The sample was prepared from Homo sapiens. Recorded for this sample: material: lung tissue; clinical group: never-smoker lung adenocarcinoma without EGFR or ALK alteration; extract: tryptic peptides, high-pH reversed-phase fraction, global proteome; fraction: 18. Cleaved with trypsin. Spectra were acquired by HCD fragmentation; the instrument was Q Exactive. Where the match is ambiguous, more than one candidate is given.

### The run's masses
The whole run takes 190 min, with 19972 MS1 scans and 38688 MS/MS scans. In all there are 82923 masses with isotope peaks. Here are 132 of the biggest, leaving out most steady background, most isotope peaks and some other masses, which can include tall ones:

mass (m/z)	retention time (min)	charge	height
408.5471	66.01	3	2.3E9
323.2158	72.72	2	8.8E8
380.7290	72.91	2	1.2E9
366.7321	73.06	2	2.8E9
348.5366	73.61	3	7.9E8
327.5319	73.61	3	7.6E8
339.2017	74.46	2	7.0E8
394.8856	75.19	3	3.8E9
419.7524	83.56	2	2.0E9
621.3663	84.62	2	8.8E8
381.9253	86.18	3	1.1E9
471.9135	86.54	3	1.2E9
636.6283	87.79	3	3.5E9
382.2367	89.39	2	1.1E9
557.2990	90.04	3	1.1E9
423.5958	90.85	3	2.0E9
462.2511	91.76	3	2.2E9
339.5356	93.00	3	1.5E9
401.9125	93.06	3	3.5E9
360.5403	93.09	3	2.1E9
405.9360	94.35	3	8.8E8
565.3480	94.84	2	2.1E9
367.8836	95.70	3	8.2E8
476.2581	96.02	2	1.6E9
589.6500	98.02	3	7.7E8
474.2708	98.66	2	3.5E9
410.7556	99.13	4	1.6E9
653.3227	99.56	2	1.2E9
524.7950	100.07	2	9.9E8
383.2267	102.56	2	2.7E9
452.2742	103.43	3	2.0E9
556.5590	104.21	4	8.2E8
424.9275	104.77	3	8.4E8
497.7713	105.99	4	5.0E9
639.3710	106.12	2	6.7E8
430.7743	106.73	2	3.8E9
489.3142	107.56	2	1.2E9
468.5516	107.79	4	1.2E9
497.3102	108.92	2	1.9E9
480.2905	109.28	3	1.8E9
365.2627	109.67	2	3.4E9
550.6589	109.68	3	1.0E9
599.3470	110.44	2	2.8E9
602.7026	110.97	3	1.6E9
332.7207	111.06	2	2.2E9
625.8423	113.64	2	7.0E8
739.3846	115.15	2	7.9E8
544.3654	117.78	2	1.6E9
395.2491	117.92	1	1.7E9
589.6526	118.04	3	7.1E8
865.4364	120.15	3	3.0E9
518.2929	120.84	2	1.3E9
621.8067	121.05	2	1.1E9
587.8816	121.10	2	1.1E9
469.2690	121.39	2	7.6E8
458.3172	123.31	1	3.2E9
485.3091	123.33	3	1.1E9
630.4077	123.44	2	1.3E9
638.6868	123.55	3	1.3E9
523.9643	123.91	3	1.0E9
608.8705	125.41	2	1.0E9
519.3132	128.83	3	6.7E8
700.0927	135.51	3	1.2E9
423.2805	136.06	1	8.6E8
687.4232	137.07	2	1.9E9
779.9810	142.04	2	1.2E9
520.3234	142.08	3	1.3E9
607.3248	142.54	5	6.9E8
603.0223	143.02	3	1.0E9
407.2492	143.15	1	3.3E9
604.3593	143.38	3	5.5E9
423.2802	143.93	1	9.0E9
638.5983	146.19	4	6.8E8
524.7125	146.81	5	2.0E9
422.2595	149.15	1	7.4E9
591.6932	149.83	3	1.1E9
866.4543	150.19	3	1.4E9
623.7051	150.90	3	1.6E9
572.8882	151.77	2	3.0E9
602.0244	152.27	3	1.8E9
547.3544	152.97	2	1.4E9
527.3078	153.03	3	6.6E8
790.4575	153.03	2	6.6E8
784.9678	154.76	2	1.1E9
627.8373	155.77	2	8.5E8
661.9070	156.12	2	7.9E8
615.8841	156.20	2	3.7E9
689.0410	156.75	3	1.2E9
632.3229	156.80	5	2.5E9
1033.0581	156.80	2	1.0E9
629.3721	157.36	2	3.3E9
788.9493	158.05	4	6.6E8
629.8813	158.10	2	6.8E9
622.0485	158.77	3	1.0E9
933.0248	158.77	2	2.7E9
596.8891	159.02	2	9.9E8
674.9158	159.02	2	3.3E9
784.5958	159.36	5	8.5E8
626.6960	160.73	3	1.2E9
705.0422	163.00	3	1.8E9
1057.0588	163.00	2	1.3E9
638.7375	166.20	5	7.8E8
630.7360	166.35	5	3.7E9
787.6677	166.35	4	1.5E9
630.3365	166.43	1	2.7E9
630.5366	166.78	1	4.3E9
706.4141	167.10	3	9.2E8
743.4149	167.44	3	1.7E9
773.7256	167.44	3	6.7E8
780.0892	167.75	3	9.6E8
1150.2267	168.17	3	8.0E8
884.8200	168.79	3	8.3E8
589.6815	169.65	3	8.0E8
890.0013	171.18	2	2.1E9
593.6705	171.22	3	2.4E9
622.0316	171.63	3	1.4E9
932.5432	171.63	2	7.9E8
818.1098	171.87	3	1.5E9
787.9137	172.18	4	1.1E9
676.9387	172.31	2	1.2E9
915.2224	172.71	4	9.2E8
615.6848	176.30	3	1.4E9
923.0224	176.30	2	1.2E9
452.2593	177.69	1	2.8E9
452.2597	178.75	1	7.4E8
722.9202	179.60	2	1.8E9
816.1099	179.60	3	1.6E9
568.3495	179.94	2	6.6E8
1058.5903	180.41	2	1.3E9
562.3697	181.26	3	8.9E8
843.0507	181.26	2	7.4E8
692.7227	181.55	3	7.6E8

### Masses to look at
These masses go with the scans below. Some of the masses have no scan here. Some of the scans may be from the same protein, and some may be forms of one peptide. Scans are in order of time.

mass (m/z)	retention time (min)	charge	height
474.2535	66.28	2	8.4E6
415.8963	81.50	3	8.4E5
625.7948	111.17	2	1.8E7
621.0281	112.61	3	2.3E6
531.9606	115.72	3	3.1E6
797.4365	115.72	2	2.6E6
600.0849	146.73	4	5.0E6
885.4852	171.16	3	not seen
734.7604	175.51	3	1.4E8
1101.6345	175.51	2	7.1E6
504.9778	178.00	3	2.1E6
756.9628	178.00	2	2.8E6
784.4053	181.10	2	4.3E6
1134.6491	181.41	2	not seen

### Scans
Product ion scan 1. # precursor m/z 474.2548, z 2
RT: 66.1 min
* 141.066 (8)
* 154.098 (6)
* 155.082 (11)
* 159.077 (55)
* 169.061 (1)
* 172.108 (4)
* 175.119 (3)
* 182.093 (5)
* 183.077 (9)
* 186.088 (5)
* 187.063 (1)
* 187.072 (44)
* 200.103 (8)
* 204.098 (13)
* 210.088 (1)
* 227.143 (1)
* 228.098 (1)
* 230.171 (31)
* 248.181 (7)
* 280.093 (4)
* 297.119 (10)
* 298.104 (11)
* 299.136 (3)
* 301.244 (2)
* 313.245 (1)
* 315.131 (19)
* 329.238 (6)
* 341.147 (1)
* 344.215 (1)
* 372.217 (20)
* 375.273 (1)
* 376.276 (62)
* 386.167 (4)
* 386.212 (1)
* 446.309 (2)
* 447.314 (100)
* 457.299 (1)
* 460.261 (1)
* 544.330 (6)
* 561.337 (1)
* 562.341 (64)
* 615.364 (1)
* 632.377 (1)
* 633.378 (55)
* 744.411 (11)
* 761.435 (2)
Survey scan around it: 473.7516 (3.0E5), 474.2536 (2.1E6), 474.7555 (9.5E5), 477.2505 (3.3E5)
Fragment ions:
a2: 159.077
b2-H2O: 169.061
int. AQ-CO: 172.108
b2: 187.072
int. AQ: 200.103
intact tag: 230.171
b3-H2O: 297.119
b3-NH3: 298.104
b3: 315.131
y5-H2O^2: 372.217
y1: 376.276
b4: 386.167
y2: 447.314
y3-H2O: 544.330
y3: 562.341
y4-H2O: 615.364
y4: 633.378
y5-NH3: 744.411
y5: 761.435
Match: DAQADAK[+229.1629]
Probability: 0.99
Source protein: BTB/POZ domain-containing protein KCTD12 (KCTD12, Q96CX2)

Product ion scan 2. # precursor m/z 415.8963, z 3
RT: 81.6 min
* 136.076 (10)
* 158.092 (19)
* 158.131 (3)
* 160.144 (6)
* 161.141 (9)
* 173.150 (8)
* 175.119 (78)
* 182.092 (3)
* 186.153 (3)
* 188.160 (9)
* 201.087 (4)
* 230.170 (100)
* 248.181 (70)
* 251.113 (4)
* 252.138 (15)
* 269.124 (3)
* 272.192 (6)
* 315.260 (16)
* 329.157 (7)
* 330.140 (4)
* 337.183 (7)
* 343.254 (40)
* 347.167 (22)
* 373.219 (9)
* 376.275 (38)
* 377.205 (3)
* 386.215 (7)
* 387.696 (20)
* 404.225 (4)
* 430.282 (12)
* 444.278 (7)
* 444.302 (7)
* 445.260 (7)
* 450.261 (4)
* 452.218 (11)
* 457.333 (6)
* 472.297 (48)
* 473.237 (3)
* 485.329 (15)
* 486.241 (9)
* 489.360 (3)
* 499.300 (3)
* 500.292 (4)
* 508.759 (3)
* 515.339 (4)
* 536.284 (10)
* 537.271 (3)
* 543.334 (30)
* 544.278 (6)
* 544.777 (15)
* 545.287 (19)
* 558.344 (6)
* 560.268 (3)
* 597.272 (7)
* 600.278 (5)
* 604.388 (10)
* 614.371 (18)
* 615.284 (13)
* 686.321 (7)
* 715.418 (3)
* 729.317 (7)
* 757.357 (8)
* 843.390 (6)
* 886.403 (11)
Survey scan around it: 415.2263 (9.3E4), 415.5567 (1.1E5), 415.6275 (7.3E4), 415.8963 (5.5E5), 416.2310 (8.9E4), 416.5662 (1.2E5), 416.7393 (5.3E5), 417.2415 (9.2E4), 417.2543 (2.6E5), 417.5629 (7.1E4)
Fragment ions:
y1-NH3: 158.092
y1: 175.119
int. EA: 201.087
intact tag: 230.170
y4^2: 252.138
a1: 315.260
y3-H2O: 329.157
y3-NH3: 330.140
b1: 343.254
y3: 347.167
y7^2: 387.696
a2: 444.302
b6^2: 450.261
y8^2: 452.218
b2: 472.297
y4-NH3: 486.241
a3: 515.339
b8^2: 536.284
b3: 543.334
b4: 614.371
y5-NH3: 615.284
y6-NH3: 686.321
y7-NH3: 757.357
y8-NH3: 886.403
Match: [+229.1629]-IEAAERGDR
Probability: 0.99
Source protein: Chromodomain-helicase-DNA-binding protein 8 (CHD8, Q9HCK8)

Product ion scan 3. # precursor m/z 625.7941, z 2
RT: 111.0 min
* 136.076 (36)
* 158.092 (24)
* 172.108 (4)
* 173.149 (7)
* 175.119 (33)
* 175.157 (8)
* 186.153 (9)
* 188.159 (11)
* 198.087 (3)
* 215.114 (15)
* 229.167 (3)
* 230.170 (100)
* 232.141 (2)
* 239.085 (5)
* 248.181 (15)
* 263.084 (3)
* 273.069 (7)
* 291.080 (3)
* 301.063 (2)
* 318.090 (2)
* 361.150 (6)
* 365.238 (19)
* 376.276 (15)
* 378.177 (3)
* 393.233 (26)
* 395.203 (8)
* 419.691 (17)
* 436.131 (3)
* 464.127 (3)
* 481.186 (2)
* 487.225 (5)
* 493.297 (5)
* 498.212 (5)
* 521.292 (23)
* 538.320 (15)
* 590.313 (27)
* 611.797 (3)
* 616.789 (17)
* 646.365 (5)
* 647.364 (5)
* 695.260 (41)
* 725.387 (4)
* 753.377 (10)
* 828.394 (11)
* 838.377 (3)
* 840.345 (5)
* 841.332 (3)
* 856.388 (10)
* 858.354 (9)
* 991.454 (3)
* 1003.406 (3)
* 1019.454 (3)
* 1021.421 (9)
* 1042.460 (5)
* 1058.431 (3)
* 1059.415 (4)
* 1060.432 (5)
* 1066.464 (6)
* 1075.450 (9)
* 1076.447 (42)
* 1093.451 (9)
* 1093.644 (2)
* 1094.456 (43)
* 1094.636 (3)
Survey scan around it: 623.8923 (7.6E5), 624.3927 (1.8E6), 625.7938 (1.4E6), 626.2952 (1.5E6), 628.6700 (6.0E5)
Fragment ions: no assignments
Match: not identified

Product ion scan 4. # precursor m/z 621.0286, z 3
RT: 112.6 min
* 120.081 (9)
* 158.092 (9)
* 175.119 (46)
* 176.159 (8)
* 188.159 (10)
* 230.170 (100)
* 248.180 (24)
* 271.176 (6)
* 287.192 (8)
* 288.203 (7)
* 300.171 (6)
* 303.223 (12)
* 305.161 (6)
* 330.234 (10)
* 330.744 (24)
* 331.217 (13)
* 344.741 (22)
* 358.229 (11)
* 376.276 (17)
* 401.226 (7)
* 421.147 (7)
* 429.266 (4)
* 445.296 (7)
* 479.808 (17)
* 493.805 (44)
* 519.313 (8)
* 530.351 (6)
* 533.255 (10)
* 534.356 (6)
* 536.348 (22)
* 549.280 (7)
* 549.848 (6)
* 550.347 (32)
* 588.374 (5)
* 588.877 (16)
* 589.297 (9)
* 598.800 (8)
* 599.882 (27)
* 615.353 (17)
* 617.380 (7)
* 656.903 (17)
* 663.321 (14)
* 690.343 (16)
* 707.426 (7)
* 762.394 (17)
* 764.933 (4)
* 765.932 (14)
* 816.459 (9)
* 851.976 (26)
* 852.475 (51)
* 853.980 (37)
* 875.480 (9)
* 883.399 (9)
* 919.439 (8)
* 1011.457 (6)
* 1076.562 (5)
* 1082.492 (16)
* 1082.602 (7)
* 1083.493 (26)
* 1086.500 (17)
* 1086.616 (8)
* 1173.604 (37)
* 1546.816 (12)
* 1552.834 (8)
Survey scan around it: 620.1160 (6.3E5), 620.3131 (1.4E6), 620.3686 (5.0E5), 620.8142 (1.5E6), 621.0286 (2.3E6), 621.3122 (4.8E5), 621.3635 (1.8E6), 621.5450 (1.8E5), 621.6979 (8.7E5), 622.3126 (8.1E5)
Fragment ions:
y1-NH3: 158.092
y1: 175.119
intact tag: 230.170
y2-NH3: 271.176
y2: 288.203
a1: 303.223
b1: 331.217
b2^2: 344.741
b5^2: 493.805
y4: 549.280
b6^2: 550.347
b7^2: 599.882
parent-NH3^3: 615.353
b8^2: 656.903
y5: 663.321
b9^2: 707.426
y6: 762.394
y11^2: 765.932
y7: 875.480
y10: 1173.604
Match: [+229.1629]-TK[+229.1629]PSNLVNTC[+57.0215]IR
Probability: 0.99
Source protein: TRAF family member-associated NF-kappa-B activator (TANK, Q92844)

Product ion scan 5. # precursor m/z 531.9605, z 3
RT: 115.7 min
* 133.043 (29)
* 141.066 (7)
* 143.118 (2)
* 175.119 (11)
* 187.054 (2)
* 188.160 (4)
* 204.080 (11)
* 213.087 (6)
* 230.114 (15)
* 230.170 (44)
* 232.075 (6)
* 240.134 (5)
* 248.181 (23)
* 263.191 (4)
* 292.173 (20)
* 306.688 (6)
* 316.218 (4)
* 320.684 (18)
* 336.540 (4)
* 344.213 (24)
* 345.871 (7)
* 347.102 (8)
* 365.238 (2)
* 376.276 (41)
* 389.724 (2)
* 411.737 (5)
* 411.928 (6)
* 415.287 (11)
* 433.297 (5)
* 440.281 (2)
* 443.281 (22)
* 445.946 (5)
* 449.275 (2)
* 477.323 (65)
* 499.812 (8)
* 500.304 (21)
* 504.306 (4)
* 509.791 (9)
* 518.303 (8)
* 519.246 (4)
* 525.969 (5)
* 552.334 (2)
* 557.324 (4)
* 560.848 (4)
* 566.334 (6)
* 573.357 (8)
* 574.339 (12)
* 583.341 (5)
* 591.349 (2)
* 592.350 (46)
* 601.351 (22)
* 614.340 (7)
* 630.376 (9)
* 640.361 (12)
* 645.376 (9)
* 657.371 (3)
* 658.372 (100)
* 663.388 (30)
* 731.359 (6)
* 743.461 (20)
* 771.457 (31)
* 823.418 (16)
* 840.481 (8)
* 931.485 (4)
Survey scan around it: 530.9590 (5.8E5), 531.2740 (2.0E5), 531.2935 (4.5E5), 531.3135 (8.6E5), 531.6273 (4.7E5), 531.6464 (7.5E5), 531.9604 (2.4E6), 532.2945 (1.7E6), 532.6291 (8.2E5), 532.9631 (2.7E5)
Fragment ions:
Imm-C(cam): 133.043
int. C[+57.0215]A-CO: 204.080
intact tag: 230.170
int. C[+57.0215]A: 232.075
a1: 316.218
b1: 344.213
int. C[+57.0215]AD: 347.102
y1: 376.276
a2: 415.287
b2: 443.281
y2: 477.323
b3: 500.304
a4: 573.357
y3-H2O: 574.339
b4-H2O: 583.341
y3: 592.350
b4: 601.351
a5: 630.376
b5-H2O: 640.361
y4-H2O: 645.376
b5: 658.372
y4: 663.388
a6: 743.461
b6: 771.457
y5: 823.418
b7: 931.485
Match: [+229.1629]-NVGTGLC[+57.0215]ADTK[+229.1629]
Probability: 0.99
Source protein: Polypeptide N-acetylgalactosaminyltransferase 10 (GALNT10, Q86SR1)

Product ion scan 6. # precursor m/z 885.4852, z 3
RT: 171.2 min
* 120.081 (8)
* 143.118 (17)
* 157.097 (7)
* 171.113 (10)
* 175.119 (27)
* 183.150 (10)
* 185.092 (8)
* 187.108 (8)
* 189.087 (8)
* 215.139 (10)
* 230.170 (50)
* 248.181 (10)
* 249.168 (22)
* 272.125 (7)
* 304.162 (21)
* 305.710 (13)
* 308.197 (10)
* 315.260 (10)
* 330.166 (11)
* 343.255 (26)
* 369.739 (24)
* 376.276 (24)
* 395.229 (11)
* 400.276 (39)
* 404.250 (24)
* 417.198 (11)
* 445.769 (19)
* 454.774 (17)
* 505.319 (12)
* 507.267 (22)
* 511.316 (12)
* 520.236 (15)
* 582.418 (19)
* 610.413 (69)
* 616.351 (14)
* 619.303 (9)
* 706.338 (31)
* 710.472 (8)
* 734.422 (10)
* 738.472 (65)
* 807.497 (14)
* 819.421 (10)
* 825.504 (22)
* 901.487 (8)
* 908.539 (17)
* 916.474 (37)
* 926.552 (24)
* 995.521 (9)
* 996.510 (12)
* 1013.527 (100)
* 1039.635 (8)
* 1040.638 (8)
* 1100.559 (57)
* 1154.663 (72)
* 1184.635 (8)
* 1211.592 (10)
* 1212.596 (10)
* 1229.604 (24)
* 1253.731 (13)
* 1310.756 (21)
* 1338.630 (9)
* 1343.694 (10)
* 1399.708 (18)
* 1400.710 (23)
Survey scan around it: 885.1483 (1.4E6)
Fragment ions:
int. GL-CO: 143.118
int. VG: 157.097
int. GL: 171.113
y1: 175.119
int. SP: 185.092
int. SV: 187.108
int. ST: 189.087
int. TL: 215.139
intact tag: 230.170
int. DVG: 272.125
y2: 304.162
int. PPL: 308.197
a1: 315.260
int. TLD: 330.166
b1: 343.255
int. SPPL: 395.229
b2: 400.276
int. STLD: 417.198
y9^2: 507.267
y4: 520.236
a4: 582.418
b4: 610.413
y5: 619.303
y6: 706.338
a5: 710.472
b5: 738.472
b6-H2O: 807.497
y7: 819.421
b6: 825.504
b7-H2O: 908.539
y8: 916.474
b7: 926.552
y9-H2O: 995.521
y9-NH3: 996.510
y9: 1013.527
b8: 1039.635
b8 M+1: 1040.638
y10: 1100.559
b9: 1154.663
y11-H2O: 1211.592
y11-H2O M+1: 1212.596
y11: 1229.604
b10: 1253.731
b11: 1310.756
y13: 1399.708
y13 M+1: 1400.710
Match: [+229.1629]-IGPLQSTLDVGLESPPLSVSEER via the M+2 peak
Probability: 0.99
Source protein: Ubiquitin-protein ligase E3C (UBE3C, Q15386)

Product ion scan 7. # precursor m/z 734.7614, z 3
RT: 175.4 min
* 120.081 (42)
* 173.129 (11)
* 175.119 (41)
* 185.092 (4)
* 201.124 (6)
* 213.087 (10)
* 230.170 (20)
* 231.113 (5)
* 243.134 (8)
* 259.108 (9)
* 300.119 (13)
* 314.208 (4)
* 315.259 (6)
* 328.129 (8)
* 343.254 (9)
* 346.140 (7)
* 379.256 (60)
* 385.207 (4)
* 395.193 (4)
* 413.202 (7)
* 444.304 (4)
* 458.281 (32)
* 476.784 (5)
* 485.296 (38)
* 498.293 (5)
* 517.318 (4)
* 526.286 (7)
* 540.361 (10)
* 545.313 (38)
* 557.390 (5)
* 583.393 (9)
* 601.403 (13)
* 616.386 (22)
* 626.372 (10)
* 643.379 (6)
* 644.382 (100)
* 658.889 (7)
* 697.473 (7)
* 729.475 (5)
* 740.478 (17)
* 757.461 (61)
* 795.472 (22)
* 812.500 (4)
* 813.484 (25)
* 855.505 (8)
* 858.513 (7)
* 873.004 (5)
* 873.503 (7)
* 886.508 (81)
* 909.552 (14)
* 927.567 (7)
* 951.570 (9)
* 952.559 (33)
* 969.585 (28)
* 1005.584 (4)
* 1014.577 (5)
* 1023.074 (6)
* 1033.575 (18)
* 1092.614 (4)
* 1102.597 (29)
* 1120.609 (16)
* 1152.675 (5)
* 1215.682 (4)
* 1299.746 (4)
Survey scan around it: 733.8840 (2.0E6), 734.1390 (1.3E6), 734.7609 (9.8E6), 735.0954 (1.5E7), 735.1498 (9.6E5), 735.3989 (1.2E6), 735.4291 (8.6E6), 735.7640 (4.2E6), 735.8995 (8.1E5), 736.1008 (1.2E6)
Fragment ions:
Imm-F: 120.081
int. SI-CO: 173.129
y1: 175.119
int. PD-CO: 185.092
int. SI: 201.124
int. PD: 213.087
intact tag: 230.170
int. IE: 243.134
int. PDS: 300.119
int. SLL: 314.208
a1: 315.259
b1: 343.254
y6^2: 379.256
int. SIPD: 413.202
y3: 444.304
b2: 458.281
y8-NH3^2: 476.784
y8^2: 485.296
a3: 517.318
int. PDSLL: 526.286
y4-NH3: 540.361
b3: 545.313
y4: 557.390
a4: 616.386
b4-H2O: 626.372
b4: 644.382
y11^2: 658.889
a5: 729.475
y6-NH3: 740.478
b5: 757.461
y7-NH3: 855.505
a6: 858.513
y15^2: 873.004
y15^2 M+1: 873.503
b6: 886.508
y8-H2O: 951.570
y8-NH3: 952.559
y8: 969.585
b16-H2O^2: 1005.584
b16^2: 1014.577
b7: 1033.575
a8: 1092.614
b8-H2O: 1102.597
b8: 1120.609
y10-NH3: 1152.675
b9-H2O: 1215.682
y11-NH3: 1299.746
Match: [+229.1629]-LDSVIEFSIPDSLLIRR
Probability: 0.99
Source protein: Adenylate kinase 2, mitochondrial (AK2, P54819)

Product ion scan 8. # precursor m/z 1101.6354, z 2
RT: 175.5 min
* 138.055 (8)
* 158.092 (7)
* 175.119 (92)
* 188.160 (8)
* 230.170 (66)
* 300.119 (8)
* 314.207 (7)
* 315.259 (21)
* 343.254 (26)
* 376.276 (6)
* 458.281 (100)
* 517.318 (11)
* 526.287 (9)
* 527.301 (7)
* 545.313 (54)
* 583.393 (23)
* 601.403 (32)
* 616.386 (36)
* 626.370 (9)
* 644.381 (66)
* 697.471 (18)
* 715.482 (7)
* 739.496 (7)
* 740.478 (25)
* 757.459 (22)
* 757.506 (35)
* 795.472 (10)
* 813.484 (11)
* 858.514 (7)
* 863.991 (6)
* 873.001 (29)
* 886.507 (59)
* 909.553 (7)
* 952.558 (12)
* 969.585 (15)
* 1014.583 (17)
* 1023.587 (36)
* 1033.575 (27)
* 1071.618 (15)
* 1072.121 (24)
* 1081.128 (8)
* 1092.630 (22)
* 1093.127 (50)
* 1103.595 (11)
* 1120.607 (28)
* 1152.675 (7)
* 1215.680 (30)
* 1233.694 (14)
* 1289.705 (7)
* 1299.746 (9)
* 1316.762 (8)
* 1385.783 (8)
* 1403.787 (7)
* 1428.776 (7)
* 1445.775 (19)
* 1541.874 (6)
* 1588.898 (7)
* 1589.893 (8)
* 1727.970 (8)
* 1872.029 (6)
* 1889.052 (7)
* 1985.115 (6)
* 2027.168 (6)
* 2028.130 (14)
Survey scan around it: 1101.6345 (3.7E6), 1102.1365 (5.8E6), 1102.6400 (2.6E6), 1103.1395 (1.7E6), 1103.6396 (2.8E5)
Same neutral mass as scan 7, at another charge and at about the same time. The peaks in common include that scan's b5, b6, b7, b8, b16^2, y1, y8 and y15^2.
Fragment ions:
y1-NH3: 158.092
y1: 175.119
intact tag: 230.170
int. PDS: 300.119
int. SLL: 314.207
a1: 315.259
b1: 343.254
b2: 458.281
a3: 517.318
int. PDSLL: 526.287
b3-H2O: 527.301
b3: 545.313
a4: 616.386
b4-H2O: 626.370
b4: 644.381
y6-H2O: 739.496
y6-NH3: 740.478
b5: 757.459
y6: 757.506
a6: 858.514
y15-H2O^2: 863.991
y15^2: 873.001
b6: 886.507
y8-NH3: 952.558
y8: 969.585
b16^2: 1014.583
b7: 1033.575
parent-H2O^2: 1092.630
parent-NH3^2: 1093.127
b8: 1120.607
y10-NH3: 1152.675
b9-H2O: 1215.680
b9: 1233.694
y11-NH3: 1299.746
y11: 1316.762
y12-NH3: 1428.776
b11: 1445.775
y13-NH3: 1541.874
y15-NH3: 1727.970
Match: [+229.1629]-LDSVIEFSIPDSLLIRR
Probability: 0.99
Source protein: Adenylate kinase 2, mitochondrial (AK2, P54819)

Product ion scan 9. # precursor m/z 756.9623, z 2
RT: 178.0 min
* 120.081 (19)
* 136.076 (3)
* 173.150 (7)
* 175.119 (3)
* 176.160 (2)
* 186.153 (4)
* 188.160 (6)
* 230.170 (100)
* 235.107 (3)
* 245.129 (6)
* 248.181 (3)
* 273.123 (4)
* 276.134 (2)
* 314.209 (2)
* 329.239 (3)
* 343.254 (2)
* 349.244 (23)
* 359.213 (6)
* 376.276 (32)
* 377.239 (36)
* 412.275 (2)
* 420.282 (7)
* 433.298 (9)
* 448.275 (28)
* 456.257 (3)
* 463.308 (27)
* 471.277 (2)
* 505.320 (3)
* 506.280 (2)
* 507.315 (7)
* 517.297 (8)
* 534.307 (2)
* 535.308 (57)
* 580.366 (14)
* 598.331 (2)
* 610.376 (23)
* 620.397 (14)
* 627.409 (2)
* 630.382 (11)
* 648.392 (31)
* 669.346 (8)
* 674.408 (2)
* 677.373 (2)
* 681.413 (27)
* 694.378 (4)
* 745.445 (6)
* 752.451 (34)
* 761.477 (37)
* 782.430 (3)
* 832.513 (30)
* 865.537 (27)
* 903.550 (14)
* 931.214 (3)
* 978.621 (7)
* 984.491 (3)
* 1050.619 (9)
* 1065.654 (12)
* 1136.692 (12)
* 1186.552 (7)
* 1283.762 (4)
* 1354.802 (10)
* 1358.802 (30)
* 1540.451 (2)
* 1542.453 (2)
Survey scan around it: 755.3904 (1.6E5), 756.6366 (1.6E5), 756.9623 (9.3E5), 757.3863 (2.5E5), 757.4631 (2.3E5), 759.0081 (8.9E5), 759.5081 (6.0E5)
Fragment ions:
Imm-F: 120.081
intact tag: 230.170
int. FS: 235.107
int. SIL: 314.209
a1: 349.244
y1: 376.276
b1: 377.239
a2: 420.282
b2: 448.275
y2: 463.308
a3: 507.315
b3-H2O: 517.297
b3: 535.308
y3: 610.376
a4: 620.397
b4-H2O: 630.382
b4: 648.392
y4: 681.413
y5: 752.451
b5: 761.477
b6: 832.513
y6: 865.537
b7: 903.550
y7: 978.621
b8: 1050.619
y8: 1065.654
y9: 1136.692
Match: [+229.1629]-FASILAAFSK[+229.1629]
Probability: 0.99
Source protein: Adenylate kinase 2, mitochondrial (AK2, P54819)

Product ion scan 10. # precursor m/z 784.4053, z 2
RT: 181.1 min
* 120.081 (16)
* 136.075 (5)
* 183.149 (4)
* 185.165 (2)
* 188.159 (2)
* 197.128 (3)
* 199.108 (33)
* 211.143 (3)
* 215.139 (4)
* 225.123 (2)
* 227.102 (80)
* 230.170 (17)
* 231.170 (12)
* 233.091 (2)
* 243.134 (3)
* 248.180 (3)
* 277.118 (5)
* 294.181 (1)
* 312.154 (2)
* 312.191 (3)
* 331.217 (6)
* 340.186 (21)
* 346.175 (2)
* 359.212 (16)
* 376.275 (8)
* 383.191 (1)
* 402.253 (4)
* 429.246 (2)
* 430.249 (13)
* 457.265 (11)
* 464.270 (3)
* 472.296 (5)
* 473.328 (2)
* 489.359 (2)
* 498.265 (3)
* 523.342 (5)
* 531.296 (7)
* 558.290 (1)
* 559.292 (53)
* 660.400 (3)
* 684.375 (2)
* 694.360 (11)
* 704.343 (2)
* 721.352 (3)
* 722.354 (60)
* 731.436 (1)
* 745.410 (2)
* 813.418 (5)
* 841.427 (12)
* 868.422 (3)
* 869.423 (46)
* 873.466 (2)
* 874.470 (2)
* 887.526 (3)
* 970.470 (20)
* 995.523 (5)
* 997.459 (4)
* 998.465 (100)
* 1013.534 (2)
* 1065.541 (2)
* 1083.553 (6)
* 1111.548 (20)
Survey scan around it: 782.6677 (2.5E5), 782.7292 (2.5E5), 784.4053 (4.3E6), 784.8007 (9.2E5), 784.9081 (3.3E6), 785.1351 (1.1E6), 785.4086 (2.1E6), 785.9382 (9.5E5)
Fragment ions:
Imm-F: 120.081
Imm-Y: 136.075
int. LP-CO: 183.149
int. PE-CO: 199.108
int. LP: 211.143
int. EL-CO: 215.139
int. EL-H2O: 225.123
int. PE: 227.102
intact tag: 230.170
y2: 231.170
int. EL: 243.134
int. FE: 277.118
a1: 331.217
int. ELP: 340.186
b1: 359.212
a2: 402.253
b2: 430.249
y4: 457.265
a3: 531.296
b3: 559.292
a4: 694.360
b4-H2O: 704.343
b4: 722.354
a5: 841.427
b5: 869.423
a6: 970.470
b6: 998.465
a7: 1083.553
b7: 1111.548
Match: [+229.1629]-EAEYFELPELV
Probability: 0.99
Source protein: BTB/POZ domain-containing protein KCTD12 (KCTD12, Q96CX2)

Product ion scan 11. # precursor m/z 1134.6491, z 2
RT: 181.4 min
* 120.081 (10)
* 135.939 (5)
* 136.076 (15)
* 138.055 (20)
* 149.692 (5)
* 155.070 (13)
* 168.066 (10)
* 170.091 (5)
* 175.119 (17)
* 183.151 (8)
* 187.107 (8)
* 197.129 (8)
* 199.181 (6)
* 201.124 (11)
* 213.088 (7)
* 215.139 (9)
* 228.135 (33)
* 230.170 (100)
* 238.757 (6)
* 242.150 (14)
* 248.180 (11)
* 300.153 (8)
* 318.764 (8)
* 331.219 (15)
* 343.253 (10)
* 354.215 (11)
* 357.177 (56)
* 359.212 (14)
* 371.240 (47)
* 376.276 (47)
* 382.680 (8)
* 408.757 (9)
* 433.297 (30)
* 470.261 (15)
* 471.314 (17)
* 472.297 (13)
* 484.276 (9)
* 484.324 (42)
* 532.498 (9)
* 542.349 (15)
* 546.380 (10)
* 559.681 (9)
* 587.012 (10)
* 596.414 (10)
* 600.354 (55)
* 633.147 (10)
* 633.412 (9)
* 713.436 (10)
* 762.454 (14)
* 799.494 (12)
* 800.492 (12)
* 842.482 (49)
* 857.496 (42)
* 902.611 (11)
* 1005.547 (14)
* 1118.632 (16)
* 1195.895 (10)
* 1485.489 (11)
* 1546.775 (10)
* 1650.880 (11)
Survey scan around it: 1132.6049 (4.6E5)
Fragment ions:
Imm-F: 120.081
Imm-Y: 136.076
intact tag: 230.170
int. LGA: 242.150
a1: 331.219
b1: 359.212
y1: 376.276
y2: 433.297
b2: 472.297
int. LQLE: 484.276
y3: 546.380
b3: 600.354
y4: 633.412
b4: 713.436
y5: 762.454
b5: 842.482
b6: 1005.547
b7: 1118.632
Match: [+229.1629]-ELQLEYLLGAFESLGK[+229.1629]
Probability: 0.99
Source protein: Proteasome adapter and scaffold protein ECM29 (ECPAS, Q5VYK3)

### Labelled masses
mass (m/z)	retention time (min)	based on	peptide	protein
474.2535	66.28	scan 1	DAQADAK[+229.1629]	KCTD12
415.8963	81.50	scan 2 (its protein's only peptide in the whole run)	[+229.1629]-IEAAERGDR	CHD8 (rests on one peptide)
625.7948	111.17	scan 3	no label	-
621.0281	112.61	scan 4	[+229.1629]-TK[+229.1629]PSNLVNTC[+57.0215]IR	TANK
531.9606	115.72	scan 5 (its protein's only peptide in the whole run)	[+229.1629]-NVGTGLC[+57.0215]ADTK[+229.1629]	GALNT10 (rests on one peptide)
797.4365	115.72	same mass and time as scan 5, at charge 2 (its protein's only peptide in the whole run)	[+229.1629]-NVGTGLC[+57.0215]ADTK[+229.1629]	GALNT10 (rests on one peptide)
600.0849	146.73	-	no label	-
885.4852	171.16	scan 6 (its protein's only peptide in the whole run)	[+229.1629]-IGPLQSTLDVGLESPPLSVSEER via the M+2 peak	UBE3C (rests on one peptide)
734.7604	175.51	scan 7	[+229.1629]-LDSVIEFSIPDSLLIRR	AK2
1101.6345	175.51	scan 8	[+229.1629]-LDSVIEFSIPDSLLIRR	AK2
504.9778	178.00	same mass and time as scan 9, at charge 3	[+229.1629]-FASILAAFSK[+229.1629]	AK2
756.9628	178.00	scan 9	[+229.1629]-FASILAAFSK[+229.1629]	AK2
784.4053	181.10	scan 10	[+229.1629]-EAEYFELPELV	KCTD12
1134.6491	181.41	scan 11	[+229.1629]-ELQLEYLLGAFESLGK[+229.1629]	ECPAS

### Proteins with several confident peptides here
- Scans 1 and 10: 2 peptides of BTB/POZ domain-containing protein KCTD12 (KCTD12, Q96CX2). These scans cover residues 116-126 and 223-229 of its 325 residues.
- Scans 7, 8 and 9: 2 peptides of Adenylate kinase 2, mitochondrial (AK2, P54819). These scans cover residues 122-138 and 220-229 of its 239 residues.